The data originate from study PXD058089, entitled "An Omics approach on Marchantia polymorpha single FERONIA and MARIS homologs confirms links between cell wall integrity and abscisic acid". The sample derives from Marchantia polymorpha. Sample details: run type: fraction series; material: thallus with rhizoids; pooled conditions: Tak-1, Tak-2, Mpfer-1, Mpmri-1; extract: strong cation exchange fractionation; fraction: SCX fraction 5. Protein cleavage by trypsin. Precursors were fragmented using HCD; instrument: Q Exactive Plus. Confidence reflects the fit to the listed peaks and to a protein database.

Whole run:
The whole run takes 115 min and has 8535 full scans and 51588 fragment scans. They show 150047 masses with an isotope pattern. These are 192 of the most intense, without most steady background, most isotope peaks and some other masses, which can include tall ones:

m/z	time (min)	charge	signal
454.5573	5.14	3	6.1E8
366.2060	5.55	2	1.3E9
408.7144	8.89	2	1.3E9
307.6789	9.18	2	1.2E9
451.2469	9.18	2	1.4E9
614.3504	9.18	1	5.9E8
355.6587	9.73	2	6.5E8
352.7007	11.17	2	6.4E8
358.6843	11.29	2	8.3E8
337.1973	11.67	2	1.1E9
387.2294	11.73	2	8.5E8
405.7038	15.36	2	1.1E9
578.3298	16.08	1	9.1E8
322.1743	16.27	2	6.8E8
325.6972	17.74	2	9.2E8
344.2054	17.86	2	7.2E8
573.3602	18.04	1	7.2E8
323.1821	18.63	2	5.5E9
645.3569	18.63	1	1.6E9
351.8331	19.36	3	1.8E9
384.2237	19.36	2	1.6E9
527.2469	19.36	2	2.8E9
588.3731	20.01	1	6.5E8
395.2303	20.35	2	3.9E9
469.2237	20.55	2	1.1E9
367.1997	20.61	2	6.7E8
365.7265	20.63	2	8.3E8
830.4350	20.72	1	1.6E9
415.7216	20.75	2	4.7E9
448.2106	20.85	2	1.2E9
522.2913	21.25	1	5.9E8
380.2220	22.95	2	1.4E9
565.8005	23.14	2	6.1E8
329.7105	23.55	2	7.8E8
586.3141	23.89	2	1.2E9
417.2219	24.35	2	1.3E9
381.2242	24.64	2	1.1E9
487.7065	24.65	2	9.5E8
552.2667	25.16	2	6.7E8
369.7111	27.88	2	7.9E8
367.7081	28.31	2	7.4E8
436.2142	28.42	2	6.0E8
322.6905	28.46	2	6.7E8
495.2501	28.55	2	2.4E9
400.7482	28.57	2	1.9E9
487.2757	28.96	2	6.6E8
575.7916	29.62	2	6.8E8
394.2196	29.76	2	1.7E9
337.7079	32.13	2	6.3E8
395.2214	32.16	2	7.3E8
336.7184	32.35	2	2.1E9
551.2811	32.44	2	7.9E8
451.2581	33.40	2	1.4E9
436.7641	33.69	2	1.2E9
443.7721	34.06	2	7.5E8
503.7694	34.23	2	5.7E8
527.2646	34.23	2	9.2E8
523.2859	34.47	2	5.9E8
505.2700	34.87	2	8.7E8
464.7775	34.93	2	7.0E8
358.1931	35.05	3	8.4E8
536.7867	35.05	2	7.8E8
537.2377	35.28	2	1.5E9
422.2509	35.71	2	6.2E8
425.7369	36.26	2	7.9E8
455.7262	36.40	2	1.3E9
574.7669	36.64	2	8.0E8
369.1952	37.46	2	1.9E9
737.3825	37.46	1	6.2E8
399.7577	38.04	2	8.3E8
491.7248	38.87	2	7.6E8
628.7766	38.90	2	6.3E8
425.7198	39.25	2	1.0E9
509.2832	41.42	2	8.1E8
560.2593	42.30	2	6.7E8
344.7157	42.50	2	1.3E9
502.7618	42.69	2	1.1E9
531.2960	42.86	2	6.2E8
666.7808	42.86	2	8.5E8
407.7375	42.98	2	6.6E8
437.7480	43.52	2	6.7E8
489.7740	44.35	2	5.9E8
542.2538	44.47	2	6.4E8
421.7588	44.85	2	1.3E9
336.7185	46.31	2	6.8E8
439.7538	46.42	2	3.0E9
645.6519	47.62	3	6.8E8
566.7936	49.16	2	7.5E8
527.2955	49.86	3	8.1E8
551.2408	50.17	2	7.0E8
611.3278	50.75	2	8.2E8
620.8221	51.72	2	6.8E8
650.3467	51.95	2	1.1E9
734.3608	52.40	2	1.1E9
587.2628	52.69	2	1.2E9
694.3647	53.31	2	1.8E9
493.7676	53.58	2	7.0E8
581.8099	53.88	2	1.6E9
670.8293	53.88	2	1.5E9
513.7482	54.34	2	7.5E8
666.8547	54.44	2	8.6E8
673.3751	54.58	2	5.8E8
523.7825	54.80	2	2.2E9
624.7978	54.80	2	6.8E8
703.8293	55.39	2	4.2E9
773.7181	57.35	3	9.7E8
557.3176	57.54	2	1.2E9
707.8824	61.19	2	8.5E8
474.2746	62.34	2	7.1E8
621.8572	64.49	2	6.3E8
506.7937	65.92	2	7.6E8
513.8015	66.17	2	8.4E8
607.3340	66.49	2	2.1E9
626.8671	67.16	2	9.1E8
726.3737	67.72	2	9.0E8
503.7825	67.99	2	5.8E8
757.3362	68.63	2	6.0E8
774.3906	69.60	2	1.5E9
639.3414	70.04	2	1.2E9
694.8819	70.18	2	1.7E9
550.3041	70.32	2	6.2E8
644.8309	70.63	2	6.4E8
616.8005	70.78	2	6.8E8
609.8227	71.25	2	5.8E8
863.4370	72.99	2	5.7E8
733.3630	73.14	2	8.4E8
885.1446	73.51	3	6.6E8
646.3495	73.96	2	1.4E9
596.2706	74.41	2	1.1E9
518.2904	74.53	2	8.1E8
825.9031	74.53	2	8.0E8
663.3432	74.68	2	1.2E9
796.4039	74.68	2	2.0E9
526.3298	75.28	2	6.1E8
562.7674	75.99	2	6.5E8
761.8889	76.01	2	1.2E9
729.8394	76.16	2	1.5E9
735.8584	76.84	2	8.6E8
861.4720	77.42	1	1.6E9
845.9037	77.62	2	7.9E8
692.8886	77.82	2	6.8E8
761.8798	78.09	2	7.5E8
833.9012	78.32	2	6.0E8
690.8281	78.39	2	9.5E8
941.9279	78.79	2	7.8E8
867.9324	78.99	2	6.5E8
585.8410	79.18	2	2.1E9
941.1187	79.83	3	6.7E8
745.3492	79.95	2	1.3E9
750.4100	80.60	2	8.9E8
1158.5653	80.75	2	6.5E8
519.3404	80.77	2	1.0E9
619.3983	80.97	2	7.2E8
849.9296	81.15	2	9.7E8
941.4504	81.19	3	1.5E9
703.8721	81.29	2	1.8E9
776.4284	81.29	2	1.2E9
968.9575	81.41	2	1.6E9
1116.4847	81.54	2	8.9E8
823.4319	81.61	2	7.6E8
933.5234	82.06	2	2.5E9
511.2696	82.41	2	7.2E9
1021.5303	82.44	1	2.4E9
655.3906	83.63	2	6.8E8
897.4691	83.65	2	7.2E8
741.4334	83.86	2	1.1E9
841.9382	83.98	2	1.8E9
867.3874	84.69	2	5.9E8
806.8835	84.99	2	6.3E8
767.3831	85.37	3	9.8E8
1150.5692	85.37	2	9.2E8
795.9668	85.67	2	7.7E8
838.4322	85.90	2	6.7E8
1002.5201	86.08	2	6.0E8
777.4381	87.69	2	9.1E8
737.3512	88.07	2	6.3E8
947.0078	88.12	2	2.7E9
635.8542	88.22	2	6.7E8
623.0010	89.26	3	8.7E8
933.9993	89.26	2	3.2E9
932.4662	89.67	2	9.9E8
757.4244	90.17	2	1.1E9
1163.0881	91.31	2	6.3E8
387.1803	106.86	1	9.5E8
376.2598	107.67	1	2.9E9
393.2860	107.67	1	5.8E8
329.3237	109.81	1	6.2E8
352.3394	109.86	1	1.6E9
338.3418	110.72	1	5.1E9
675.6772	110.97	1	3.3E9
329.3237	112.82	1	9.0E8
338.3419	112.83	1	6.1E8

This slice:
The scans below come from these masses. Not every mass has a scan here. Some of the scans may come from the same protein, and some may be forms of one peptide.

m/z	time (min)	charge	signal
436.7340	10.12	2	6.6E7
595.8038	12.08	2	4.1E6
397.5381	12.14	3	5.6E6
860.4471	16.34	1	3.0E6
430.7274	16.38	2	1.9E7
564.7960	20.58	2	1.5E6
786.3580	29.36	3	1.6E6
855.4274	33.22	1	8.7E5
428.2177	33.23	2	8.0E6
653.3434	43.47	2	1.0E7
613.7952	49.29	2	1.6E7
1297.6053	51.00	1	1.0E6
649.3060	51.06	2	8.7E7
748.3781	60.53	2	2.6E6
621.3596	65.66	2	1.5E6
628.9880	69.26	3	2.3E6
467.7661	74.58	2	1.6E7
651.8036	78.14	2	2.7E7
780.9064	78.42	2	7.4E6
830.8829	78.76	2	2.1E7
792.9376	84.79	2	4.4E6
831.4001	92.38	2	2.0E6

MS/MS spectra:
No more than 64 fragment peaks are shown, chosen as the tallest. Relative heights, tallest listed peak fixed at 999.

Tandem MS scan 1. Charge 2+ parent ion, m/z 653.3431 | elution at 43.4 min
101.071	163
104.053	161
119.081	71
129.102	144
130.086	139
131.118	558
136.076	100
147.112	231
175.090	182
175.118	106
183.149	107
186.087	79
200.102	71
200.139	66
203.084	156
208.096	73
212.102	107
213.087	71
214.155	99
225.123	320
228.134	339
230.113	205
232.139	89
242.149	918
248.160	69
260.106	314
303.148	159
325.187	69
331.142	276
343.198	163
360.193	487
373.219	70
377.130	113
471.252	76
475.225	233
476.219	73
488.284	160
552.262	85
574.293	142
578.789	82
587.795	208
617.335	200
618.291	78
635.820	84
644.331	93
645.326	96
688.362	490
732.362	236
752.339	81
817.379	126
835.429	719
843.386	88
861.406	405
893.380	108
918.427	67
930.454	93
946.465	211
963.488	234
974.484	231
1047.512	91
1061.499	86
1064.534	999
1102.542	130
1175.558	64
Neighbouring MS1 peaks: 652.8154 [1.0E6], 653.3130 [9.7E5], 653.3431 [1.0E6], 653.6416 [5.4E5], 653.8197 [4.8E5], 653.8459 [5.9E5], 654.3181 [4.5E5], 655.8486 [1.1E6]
Best hit: LQTQFAEQNVK [confident]
Protein: Uncharacterized protein (AXG93_2415s1040, A0A176VWJ9)
Peak labels:
101.071	immonium Q
129.102	y1-18
130.086	y1-17
147.112	y1
212.102	int. QT-18
214.155	a2
225.123	b2-17
230.113	int. QT
242.149	b2
325.187	b3-18
343.198	b3
471.252	b4
488.284	y4
587.795	y10-18^2
644.331	parent-18^2
688.362	y6
835.429	y7
946.465	b8
963.488	y8
1047.512	y9-17
1064.534	y9
1175.558	y10-17

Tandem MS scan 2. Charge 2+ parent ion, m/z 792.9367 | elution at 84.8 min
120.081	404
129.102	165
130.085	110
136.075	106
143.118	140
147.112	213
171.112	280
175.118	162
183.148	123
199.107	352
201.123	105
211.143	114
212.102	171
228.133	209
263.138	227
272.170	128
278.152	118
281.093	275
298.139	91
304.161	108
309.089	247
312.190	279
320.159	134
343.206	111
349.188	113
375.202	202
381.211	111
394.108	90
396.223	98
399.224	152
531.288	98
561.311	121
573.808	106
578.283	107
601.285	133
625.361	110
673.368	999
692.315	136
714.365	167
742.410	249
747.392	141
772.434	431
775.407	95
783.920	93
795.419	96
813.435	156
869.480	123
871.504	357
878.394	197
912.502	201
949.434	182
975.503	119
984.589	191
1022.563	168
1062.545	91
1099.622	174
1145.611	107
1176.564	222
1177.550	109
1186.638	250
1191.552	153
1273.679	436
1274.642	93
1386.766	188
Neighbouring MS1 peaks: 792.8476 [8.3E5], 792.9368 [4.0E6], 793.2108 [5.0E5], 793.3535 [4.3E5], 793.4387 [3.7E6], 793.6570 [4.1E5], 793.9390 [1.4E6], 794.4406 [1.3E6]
Best hit: TPLSSDLVVPNLAMK [confident]
Protein: E3 ubiquitin-protein ligase CHIP (AXG93_1175s1060, A0A176VNA1)
Peak labels:
129.102	y1-18
130.085	y1-17
147.112	y1
171.112	a2
183.148	int. PL-28
199.107	b2
201.123	int. LS
211.143	int. PL
212.102	int. PN
228.133	int. NL
278.152	y2
312.190	b3
349.188	y3
381.211	b4-18
396.223	int. PNLA
399.224	b4
601.285	b6
673.368	y6
714.365	b7
742.410	y14^2
772.434	y7
783.920	parent-18^2
795.419	b8-18
813.435	b8
871.504	y8
912.502	b9
984.589	y9
1099.622	y10
1186.638	y11
1273.679	y12
1386.766	y13

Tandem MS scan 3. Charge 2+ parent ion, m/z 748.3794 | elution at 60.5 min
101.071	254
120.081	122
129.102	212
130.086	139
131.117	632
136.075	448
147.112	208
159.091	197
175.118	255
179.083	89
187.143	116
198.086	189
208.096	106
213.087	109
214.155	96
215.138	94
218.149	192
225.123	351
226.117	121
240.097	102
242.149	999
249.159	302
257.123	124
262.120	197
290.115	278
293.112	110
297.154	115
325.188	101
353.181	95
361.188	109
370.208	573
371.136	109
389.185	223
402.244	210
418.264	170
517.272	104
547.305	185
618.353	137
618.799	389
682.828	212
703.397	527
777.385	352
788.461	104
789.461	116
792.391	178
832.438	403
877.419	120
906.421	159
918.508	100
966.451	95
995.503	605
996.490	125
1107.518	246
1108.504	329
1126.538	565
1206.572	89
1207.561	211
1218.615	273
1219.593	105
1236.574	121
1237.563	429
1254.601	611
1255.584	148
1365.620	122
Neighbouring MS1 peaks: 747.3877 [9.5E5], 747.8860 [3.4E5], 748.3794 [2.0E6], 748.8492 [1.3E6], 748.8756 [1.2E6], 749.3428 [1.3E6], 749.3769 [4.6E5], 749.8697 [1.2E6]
Best hit: LQQMYEGVETVAK [confident]
Protein: Uncharacterized protein (AXG93_2415s1040, A0A176VWJ9)
Peak labels:
101.071	immonium Q
129.102	y1-18
130.086	y1-17
136.075	immonium Y
147.112	y1
214.155	a2
218.149	y2
225.123	b2-17
242.149	b2
257.123	int. QQ
293.112	int. YE
353.181	b3-17
370.208	b3
418.264	y4
547.305	y5
618.799	y11-18^2
682.828	y12-18^2
703.397	y7
832.438	y8
995.503	y9
1126.538	y10
1237.563	y11-17
1254.601	y11
1365.620	y12-17

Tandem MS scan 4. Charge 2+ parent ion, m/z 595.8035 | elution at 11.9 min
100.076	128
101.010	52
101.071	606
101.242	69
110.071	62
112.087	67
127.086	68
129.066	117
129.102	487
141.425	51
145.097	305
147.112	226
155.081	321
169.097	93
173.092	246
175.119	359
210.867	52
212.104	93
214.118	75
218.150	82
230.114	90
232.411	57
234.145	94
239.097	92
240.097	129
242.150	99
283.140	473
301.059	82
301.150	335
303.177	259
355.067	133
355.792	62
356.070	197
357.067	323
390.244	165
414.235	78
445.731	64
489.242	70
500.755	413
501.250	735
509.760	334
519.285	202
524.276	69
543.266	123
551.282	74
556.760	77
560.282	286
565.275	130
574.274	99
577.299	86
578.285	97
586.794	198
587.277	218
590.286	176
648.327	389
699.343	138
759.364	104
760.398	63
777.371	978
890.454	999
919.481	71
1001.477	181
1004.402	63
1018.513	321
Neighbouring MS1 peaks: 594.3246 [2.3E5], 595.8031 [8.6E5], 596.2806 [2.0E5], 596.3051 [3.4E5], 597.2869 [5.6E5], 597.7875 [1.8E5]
Best hit: ATQLEEESKR [confident]
Protein: Zn-dependent PLC domain-containing protein (AXG93_3242s1490, A0A176WK08)
Peak labels:
101.071	immonium Q
112.087	immonium R-17
145.097	a2
155.081	b2-18
173.092	b2
175.119	y1
212.104	int. TQ-18
230.114	int. TQ
242.150	int. QL
283.140	b3-18
301.150	b3
390.244	y3
414.235	b4
445.731	y7^2
500.755	y8-18^2
501.250	y8-17^2
509.760	y8^2
519.285	y4
551.282	y9-18^2
560.282	y9^2
586.794	parent-18^2
648.327	y5
759.364	y6-18
777.371	y6
890.454	y7
1018.513	y8

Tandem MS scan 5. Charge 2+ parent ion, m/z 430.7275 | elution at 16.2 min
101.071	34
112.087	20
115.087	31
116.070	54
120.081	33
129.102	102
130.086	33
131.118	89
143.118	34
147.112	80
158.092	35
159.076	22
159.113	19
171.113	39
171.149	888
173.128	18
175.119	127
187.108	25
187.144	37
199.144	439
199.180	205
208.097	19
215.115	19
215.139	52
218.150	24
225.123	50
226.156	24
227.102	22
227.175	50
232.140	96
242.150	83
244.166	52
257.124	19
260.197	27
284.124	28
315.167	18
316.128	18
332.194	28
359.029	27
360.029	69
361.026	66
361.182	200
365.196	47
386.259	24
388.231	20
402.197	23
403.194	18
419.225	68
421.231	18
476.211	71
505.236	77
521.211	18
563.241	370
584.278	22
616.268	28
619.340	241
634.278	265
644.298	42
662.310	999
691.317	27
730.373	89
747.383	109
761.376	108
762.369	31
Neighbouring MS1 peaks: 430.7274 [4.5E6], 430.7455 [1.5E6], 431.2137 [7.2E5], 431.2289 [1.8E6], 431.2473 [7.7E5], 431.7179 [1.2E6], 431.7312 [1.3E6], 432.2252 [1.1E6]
Best hit: VVVSDEGR [confident]
Protein: Zn-dependent PLC domain-containing protein (AXG93_3242s1490, A0A176WK08)
Peak labels:
112.087	immonium R-17
158.092	y1-17
159.113	int. VS-28
171.149	a2
175.119	y1
187.108	int. VS
199.144	b2
215.115	y2-17
232.140	y2
361.182	y3
476.211	y4
563.241	y5
644.298	y6-18
662.310	y6
761.376	y7

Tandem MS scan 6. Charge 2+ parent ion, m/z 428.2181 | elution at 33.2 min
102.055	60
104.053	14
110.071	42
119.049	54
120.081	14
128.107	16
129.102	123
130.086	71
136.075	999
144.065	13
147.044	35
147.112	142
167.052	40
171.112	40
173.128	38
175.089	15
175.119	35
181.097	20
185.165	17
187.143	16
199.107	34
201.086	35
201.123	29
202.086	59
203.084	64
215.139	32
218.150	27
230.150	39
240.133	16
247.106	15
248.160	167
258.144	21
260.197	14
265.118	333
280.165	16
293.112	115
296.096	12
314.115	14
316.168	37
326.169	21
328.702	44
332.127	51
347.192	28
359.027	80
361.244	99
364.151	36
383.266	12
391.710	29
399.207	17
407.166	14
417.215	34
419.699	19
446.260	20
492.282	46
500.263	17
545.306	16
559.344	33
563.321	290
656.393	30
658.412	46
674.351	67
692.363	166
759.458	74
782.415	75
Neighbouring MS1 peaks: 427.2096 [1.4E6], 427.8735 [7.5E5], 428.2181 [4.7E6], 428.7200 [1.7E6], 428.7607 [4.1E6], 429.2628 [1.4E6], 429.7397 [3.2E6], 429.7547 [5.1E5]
Best hit: YEAMLTK [confident]
Protein: Zn-dependent PLC domain-containing protein (AXG93_3242s1490, A0A176WK08)
Peak labels:
102.055	immonium E
104.053	immonium M
129.102	y1-18
130.086	y1-17
136.075	immonium Y
147.112	y1
175.089	int. AM-28
187.143	int. LT-28
201.086	int. EA
203.084	int. AM
215.139	int. LT
230.150	y2-18
248.160	y2
265.118	a2
293.112	b2
314.115	int. EAM-18
316.168	int. AML
332.127	int. EAM
361.244	y3
364.151	b3
417.215	int. AMLT
419.699	parent-17^2
492.282	y4
545.306	y5-18
563.321	y5
674.351	y6-18
692.363	y6

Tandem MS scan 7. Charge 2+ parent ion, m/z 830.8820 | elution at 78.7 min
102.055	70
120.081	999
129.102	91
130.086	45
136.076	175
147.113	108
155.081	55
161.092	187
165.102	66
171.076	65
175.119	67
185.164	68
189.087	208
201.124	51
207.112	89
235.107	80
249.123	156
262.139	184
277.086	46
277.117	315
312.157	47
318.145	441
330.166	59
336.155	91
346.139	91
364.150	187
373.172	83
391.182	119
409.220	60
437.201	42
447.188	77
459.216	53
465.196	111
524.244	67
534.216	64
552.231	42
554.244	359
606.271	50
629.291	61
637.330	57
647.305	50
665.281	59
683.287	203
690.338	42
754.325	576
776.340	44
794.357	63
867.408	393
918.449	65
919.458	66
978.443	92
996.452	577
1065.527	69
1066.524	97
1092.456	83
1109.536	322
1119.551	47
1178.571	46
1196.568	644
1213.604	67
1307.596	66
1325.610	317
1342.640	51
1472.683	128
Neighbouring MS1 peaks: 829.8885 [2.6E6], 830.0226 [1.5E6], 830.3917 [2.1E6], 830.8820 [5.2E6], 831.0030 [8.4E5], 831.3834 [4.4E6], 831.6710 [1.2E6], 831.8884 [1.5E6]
Best hit: TSFESLEIAEYEDK [confident]
Protein: Zn-dependent PLC domain-containing protein (AXG93_3242s1490, A0A176WK08)
Peak labels:
102.055	immonium E
120.081	immonium F
129.102	y1-18
130.086	y1-17
136.076	immonium Y
147.113	y1
161.092	a2
171.076	b2-18
189.087	b2
201.124	int. SL
207.112	int. SF-28
235.107	int. SF
249.123	int. FE-28
262.139	y2
277.117	int. FE
312.157	int. ESL-18
318.145	b3-18
330.166	int. ESL
336.155	b3
346.139	int. SFE-18
364.150	int. SFE
373.172	y3-18
391.182	y3
437.201	a4
447.188	b4-18
465.196	b4
534.216	b5-18
552.231	b5
554.244	y4
647.305	b6-18
665.281	y5-18
683.287	y5
754.325	y6
776.340	b7-18
794.357	b7
867.408	y7
978.443	y8-18
996.452	y8
1109.536	y9
1196.568	y10
1307.596	y11-18
1325.610	y11
1472.683	y12

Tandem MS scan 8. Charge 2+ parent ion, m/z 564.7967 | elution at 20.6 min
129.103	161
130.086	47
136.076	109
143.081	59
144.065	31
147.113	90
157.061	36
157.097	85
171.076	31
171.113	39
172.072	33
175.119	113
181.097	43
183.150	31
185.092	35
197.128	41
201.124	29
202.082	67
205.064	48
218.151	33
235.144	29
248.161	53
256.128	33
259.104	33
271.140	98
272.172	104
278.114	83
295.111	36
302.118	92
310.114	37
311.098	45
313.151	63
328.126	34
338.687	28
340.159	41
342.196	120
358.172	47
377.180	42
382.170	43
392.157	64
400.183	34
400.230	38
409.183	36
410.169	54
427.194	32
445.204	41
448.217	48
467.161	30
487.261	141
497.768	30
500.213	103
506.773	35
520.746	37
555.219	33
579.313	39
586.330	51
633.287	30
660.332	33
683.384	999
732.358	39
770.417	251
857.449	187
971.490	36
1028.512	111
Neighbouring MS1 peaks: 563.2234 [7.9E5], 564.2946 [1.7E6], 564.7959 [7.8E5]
Best hit: VGNSSPVSQPR selected as M+1 [confident]
Protein: Thioredoxin domain-containing protein (Mp_6g04200, A0AAF6BND9)
Peak labels:
129.103	a2
157.097	b2
172.072	int. GN
175.119	y1
185.092	int. SP
197.128	int. PV
202.082	int. NS
259.104	int. GNS
271.140	b3
272.172	y2
313.151	int. SQP
340.159	b4-18
342.196	y6^2
358.172	b4
400.230	y3
427.194	b5-18
445.204	b5
487.261	y4
586.330	y5
683.384	y6
770.417	y7
857.449	y8
971.490	y9
1028.512	y10

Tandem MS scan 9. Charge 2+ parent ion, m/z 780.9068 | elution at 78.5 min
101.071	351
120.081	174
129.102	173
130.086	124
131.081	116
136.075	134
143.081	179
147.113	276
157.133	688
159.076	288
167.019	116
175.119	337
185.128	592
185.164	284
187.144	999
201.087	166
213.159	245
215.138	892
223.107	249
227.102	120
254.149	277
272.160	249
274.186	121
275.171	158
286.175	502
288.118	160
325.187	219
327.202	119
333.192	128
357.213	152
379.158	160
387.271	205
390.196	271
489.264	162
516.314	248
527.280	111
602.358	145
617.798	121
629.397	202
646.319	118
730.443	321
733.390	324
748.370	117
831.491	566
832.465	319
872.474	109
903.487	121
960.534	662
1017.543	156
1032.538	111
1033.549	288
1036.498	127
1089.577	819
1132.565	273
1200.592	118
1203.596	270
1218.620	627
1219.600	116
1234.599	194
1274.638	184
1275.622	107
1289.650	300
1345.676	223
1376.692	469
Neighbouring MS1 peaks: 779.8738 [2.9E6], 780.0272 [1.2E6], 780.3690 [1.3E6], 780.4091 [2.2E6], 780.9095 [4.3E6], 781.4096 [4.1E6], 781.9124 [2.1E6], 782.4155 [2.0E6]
Best hit: TLAAADNAVMLVDAGK selected as M+1 [confident]
Protein: Tr-type G domain-containing protein (AXG93_1054s1550, A0A176WMT1)
Peak labels:
129.102	y1-18
130.086	y1-17
147.113	y1
187.144	a2
215.138	b2
275.171	y3
286.175	b3
327.202	int. LAAA
357.213	b4
390.196	y4
489.264	y5
733.390	y7
832.465	y8
903.487	y9
1017.543	y10
1132.565	y11
1203.596	y12
1274.638	y13
1345.676	y14

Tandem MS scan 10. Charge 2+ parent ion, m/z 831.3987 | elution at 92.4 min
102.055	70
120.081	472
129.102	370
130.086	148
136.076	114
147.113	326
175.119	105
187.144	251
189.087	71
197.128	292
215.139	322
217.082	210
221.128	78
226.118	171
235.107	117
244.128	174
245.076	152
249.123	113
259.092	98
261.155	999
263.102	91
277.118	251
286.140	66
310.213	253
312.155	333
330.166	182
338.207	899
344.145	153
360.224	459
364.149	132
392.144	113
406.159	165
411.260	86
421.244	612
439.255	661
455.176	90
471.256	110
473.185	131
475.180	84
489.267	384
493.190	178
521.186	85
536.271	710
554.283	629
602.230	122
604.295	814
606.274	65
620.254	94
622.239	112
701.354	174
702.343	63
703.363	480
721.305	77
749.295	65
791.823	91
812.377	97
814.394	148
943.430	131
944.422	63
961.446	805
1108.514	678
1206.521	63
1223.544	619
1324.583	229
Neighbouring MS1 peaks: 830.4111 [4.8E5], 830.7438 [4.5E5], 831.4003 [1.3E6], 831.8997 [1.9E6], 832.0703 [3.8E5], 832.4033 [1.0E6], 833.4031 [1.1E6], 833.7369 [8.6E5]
Best hit: [Gln->pyro-Glu]-QLLTDFEEVDEVNK [confident]
Protein: Trafficking protein particle complex subunit (AXG93_2016s1000, A0A176VXS5)
Peak labels:
102.055	immonium E
120.081	immonium F
129.102	y1-18
130.086	y1-17
147.113	y1
187.144	int. LT-28
189.087	int. TD-28
197.128	a2
215.139	int. LT
217.082	int. TD
235.107	int. DF-28
244.128	y2-17
245.076	int. DE
249.123	int. FE-28
259.092	int. EE
261.155	y2
263.102	int. DF
277.118	int. FE
310.213	a3
312.155	int. LTD-18
330.166	int. LTD
338.207	b3
344.145	int. EVD
360.224	y3
364.149	int. TDF
392.144	int. DFE
406.159	int. FEE
411.260	a4
421.244	b4-18
439.255	b4
471.256	y4-18
473.185	int. EEVD
489.267	y4
493.190	int. TDFE
521.186	int. DFEE
536.271	b5-18
554.283	b5
604.295	y5
701.354	b6
703.363	y6
812.377	b7-18
814.394	y7-18
943.430	y8-18
944.422	y8-17
961.446	y8
1108.514	y9
1206.521	y10-17
1223.544	y10
1324.583	y11

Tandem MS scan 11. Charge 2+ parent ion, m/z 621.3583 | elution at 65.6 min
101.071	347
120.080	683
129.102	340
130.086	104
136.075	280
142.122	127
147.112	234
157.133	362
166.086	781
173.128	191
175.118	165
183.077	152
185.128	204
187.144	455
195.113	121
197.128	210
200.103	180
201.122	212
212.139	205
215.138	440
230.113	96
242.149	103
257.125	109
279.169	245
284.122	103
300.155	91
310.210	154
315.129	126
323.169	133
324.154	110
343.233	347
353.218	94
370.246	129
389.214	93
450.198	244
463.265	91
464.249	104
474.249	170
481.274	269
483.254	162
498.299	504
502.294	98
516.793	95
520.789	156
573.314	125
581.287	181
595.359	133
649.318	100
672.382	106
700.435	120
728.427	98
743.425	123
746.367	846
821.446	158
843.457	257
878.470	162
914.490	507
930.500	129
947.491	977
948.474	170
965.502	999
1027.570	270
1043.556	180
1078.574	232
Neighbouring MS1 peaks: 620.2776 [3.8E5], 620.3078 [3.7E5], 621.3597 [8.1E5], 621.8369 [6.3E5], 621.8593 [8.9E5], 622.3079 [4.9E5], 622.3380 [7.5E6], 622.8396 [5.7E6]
Best hit: LTIADVNTAPVK [probable]
Protein: E3 ubiquitin-protein ligase CHIP (AXG93_1175s1060, A0A176VNA1)
Peak labels:
129.102	y1-18
130.086	y1-17
147.112	y1
187.144	a2
197.128	b2-18
215.138	b2
300.155	int. IAD
310.210	b3-18
343.233	y3
728.427	y7
843.457	y8
914.490	y9
1027.570	y10
1078.574	b11-17
Apparently also in the isolation window: KLQQPPEGSIF, charge 2, m/z 622.34; its peaks: y1 166.086, y2 279.169, b3 370.246, b4 498.299, y6 649.318, y7 746.367, b7 821.446, b8 878.470, b9 965.502

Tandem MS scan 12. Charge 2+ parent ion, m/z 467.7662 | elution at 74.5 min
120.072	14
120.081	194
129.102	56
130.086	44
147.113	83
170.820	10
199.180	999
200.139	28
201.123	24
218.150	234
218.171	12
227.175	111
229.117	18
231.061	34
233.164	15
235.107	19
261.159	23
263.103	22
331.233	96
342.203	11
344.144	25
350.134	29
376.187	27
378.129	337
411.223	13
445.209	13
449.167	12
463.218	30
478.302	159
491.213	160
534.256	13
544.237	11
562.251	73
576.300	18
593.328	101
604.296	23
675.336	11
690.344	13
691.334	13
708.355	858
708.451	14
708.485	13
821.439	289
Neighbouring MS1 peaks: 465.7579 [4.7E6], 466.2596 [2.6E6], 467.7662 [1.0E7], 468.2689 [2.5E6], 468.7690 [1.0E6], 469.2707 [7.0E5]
Best hit: LIDDFLAK [confident]
Protein: Trafficking protein particle complex subunit (AXG93_2016s1000, A0A176VXS5)
Peak labels:
120.081	immonium F
129.102	y1-18
130.086	y1-17
147.113	y1
199.180	a2
200.139	y2-18
201.123	y2-17
218.150	y2
227.175	b2
229.117	int. ID
231.061	int. DD
233.164	int. FL-28
235.107	int. DF-28
261.159	int. FL
263.103	int. DF
331.233	y3
342.203	b3
344.144	int. IDD
376.187	int. DFL
378.129	int. DDF
411.223	y7^2
478.302	y4
491.213	int. IDDF
576.300	y5-17
593.328	y5
604.296	b5
690.344	y6-18
691.334	y6-17
708.355	y6
821.439	y7

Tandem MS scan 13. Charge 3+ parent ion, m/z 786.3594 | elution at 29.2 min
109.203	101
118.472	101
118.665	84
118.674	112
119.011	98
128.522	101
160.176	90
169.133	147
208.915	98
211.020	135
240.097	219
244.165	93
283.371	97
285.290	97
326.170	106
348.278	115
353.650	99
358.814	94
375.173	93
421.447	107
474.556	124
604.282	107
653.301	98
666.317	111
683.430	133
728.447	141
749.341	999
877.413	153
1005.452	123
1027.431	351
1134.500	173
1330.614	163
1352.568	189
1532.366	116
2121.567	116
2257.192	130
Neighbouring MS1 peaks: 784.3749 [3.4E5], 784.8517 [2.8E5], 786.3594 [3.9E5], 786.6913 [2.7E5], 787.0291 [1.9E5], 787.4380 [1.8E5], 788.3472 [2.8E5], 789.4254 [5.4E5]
Best hit: DRPEQDQGTPVEQQPSSDTSR [probable]
Protein: PUB 62/63 C-terminal domain-containing protein (Mp_7g14730, A0AAF6BZN0)
Peak labels:
326.170	int. PVE
375.173	y7^2
749.341	y7
877.413	y8
1005.452	y9
1027.431	b9
1134.500	y10
1330.614	y12

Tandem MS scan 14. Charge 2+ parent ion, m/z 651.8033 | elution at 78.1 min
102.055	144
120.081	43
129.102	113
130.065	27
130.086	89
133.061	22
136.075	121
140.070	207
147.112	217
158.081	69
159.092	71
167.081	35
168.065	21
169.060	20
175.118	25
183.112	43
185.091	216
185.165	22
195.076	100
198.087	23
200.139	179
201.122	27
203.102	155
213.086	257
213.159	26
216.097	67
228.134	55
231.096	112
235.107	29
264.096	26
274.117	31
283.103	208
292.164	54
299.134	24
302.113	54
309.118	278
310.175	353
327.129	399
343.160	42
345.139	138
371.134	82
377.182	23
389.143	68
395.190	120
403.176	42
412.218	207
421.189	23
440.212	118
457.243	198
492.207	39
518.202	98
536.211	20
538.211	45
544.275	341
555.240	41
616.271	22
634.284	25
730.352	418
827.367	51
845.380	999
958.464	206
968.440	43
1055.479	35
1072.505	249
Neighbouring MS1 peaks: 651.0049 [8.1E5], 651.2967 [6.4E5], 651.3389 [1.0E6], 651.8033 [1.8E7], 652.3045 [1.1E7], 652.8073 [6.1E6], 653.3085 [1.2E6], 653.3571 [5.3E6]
Best hit: ETNIDWSFYK [confident]
Protein: Zn-dependent PLC domain-containing protein (AXG93_3242s1490, A0A176WK08)
Peak labels:
102.055	a1
120.081	immonium F
129.102	y1-18
130.086	y1-17
136.075	immonium Y
147.112	y1
159.092	immonium W
198.087	int. TN-18
200.139	int. NI-28
203.102	a2
213.086	b2-18
216.097	int. TN
228.134	int. NI
231.096	b2
235.107	int. SF
274.117	int. WS
292.164	y2-18
302.113	int. DW
310.175	y2
327.129	b3-18
343.160	int. NID
345.139	b3
371.134	int. DWS-18
389.143	int. DWS
440.212	b4-18
457.243	y3
536.211	int. DWSF
544.275	y4
555.240	b5-18
730.352	y5
827.367	y6-18
845.380	y6
958.464	y7
1055.479	y8-17
1072.505	y8

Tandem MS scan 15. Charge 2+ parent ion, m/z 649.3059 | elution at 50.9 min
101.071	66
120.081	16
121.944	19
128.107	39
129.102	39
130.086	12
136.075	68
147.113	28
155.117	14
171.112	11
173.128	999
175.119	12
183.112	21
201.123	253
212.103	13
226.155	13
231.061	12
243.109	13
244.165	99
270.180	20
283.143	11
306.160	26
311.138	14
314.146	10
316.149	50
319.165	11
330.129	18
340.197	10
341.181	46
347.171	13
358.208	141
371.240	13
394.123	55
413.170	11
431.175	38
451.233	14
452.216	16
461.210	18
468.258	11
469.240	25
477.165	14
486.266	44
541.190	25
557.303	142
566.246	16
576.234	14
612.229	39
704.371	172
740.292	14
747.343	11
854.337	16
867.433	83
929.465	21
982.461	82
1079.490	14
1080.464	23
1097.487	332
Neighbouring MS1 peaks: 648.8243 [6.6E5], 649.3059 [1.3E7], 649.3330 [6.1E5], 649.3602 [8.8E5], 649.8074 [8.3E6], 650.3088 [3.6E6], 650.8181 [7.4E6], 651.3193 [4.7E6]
Best hit: TVDDYFAQNPK [confident]
Protein: Zn-dependent PLC domain-containing protein (AXG93_3242s1490, A0A176WK08)
Peak labels:
101.071	immonium Q
120.081	immonium F
129.102	y1-18
130.086	y1-17
136.075	immonium Y
147.113	y1
173.128	a2
183.112	b2-18
201.123	b2
212.103	int. NP
226.155	y2-18
231.061	int. DD
243.109	int. QN
244.165	y2
283.143	int. YF-28
311.138	int. YF
314.146	int. AQN
316.149	b3
330.129	int. VDD
340.197	y3-18
341.181	y3-17
347.171	int. FAQ
358.208	y3
394.123	int. DDY
413.170	b4-18
431.175	b4
461.210	int. FAQN
468.258	y4-18
469.240	y4-17
486.266	y4
541.190	int. DDYF
557.303	y5
576.234	b5-18
704.371	y6
867.433	y7
982.461	y8
1080.464	y9-17
1097.487	y9

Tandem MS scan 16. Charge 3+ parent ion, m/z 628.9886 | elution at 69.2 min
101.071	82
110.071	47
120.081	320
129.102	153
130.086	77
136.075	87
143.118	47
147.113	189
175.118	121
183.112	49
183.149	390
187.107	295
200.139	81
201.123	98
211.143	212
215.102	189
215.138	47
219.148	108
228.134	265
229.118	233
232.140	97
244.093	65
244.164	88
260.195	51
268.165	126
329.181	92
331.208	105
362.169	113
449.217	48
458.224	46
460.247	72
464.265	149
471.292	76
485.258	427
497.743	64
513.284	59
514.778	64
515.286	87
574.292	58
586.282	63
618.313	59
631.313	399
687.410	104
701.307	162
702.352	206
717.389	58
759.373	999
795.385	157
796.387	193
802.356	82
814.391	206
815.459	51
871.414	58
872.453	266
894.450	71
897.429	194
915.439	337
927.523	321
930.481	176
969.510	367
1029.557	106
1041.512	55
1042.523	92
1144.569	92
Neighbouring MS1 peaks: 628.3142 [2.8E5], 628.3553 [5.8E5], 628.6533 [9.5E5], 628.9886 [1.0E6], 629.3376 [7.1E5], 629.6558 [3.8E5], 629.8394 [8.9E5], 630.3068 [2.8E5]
Best hit: GDGDKLDITPLGAGNEVGR selected as M+1 [confident]
Protein: Uncharacterized protein (AXG93_2415s1040, A0A176VWJ9)
Peak labels:
175.118	y1
183.149	int. PL-28
201.123	int. LD-28
211.143	int. PL
215.138	int. IT
229.118	int. LD
232.140	y2
244.093	int. NE
268.165	int. PLG
331.208	y3
449.217	b9-18^2
458.224	b9^2
460.247	y4
485.258	y10^2
497.743	b10-18^2
574.292	y5
586.282	b6
618.313	b13-18^2
631.313	y6
701.307	b7
702.352	y7
759.373	y8
796.387	b8-18
814.391	b8
872.453	y9
897.429	b9-18
915.439	b9
969.510	y10

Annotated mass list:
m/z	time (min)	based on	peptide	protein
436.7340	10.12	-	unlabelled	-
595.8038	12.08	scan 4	ATQLEEESKR	Zn-dependent PLC domain-containing protein (A0A176WK08)
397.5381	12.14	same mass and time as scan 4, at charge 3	ATQLEEESKR	Zn-dependent PLC domain-containing protein (A0A176WK08)
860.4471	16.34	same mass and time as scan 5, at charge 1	VVVSDEGR	Zn-dependent PLC domain-containing protein (A0A176WK08)
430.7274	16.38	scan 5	VVVSDEGR	Zn-dependent PLC domain-containing protein (A0A176WK08)
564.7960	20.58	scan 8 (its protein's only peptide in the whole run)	VGNSSPVSQPR selected as M+1	Thioredoxin domain-containing protein (A0AAF6BND9) (rests on one peptide)
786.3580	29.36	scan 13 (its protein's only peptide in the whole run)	DRPEQDQGTPVEQQPSSDTSR	PUB 62/63 C-terminal domain-containing protein (A0AAF6BZN0) (rests on one peptide)
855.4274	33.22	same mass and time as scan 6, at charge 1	YEAMLTK	Zn-dependent PLC domain-containing protein (A0A176WK08)
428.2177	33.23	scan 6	YEAMLTK	Zn-dependent PLC domain-containing protein (A0A176WK08)
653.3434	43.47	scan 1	LQTQFAEQNVK	Uncharacterized protein (A0A176VWJ9)
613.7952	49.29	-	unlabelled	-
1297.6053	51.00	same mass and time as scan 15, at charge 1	TVDDYFAQNPK	Zn-dependent PLC domain-containing protein (A0A176WK08)
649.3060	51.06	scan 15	TVDDYFAQNPK	Zn-dependent PLC domain-containing protein (A0A176WK08)
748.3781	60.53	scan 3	LQQMYEGVETVAK	Uncharacterized protein (A0A176VWJ9)
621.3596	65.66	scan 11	LTIADVNTAPVK	E3 ubiquitin-protein ligase CHIP (A0A176VNA1)
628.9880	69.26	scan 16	GDGDKLDITPLGAGNEVGR selected as M+1	Uncharacterized protein (A0A176VWJ9)
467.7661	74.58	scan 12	LIDDFLAK	Trafficking protein particle complex subunit (A0A176VXS5)
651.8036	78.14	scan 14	ETNIDWSFYK	Zn-dependent PLC domain-containing protein (A0A176WK08)
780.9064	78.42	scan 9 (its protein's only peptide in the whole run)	TLAAADNAVMLVDAGK selected as M+1	Tr-type G domain-containing protein (A0A176WMT1) (rests on one peptide)
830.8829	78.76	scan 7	TSFESLEIAEYEDK	Zn-dependent PLC domain-containing protein (A0A176WK08)
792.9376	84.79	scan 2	TPLSSDLVVPNLAMK	E3 ubiquitin-protein ligase CHIP (A0A176VNA1)
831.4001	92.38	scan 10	[Gln->pyro-Glu]-QLLTDFEEVDEVNK	Trafficking protein particle complex subunit (A0A176VXS5)

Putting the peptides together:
- Scans 1, 3 and 16: 3 peptides of Uncharacterized protein (AXG93_2415s1040, A0A176VWJ9). These scans cover residues 11-29, 435-445 and 531-543 of its 682 residues.
- Scans 2 and 11: 2 peptides of E3 ubiquitin-protein ligase CHIP (AXG93_1175s1060, A0A176VNA1). These scans cover residues 165-176 and 281-295 of its 312 residues.
- Scans 4, 5, 6, 7, 14 and 15: 6 peptides of Zn-dependent PLC domain-containing protein (AXG93_3242s1490, A0A176WK08). These scans cover residues 24-31, 56-65, 78-91, 100-116 and 139-149 of its 164 residues.
- Scans 10 and 12: 2 peptides of Trafficking protein particle complex subunit (AXG93_2016s1000, A0A176VXS5). These scans cover residues 33-46 and 59-66 of its 185 residues.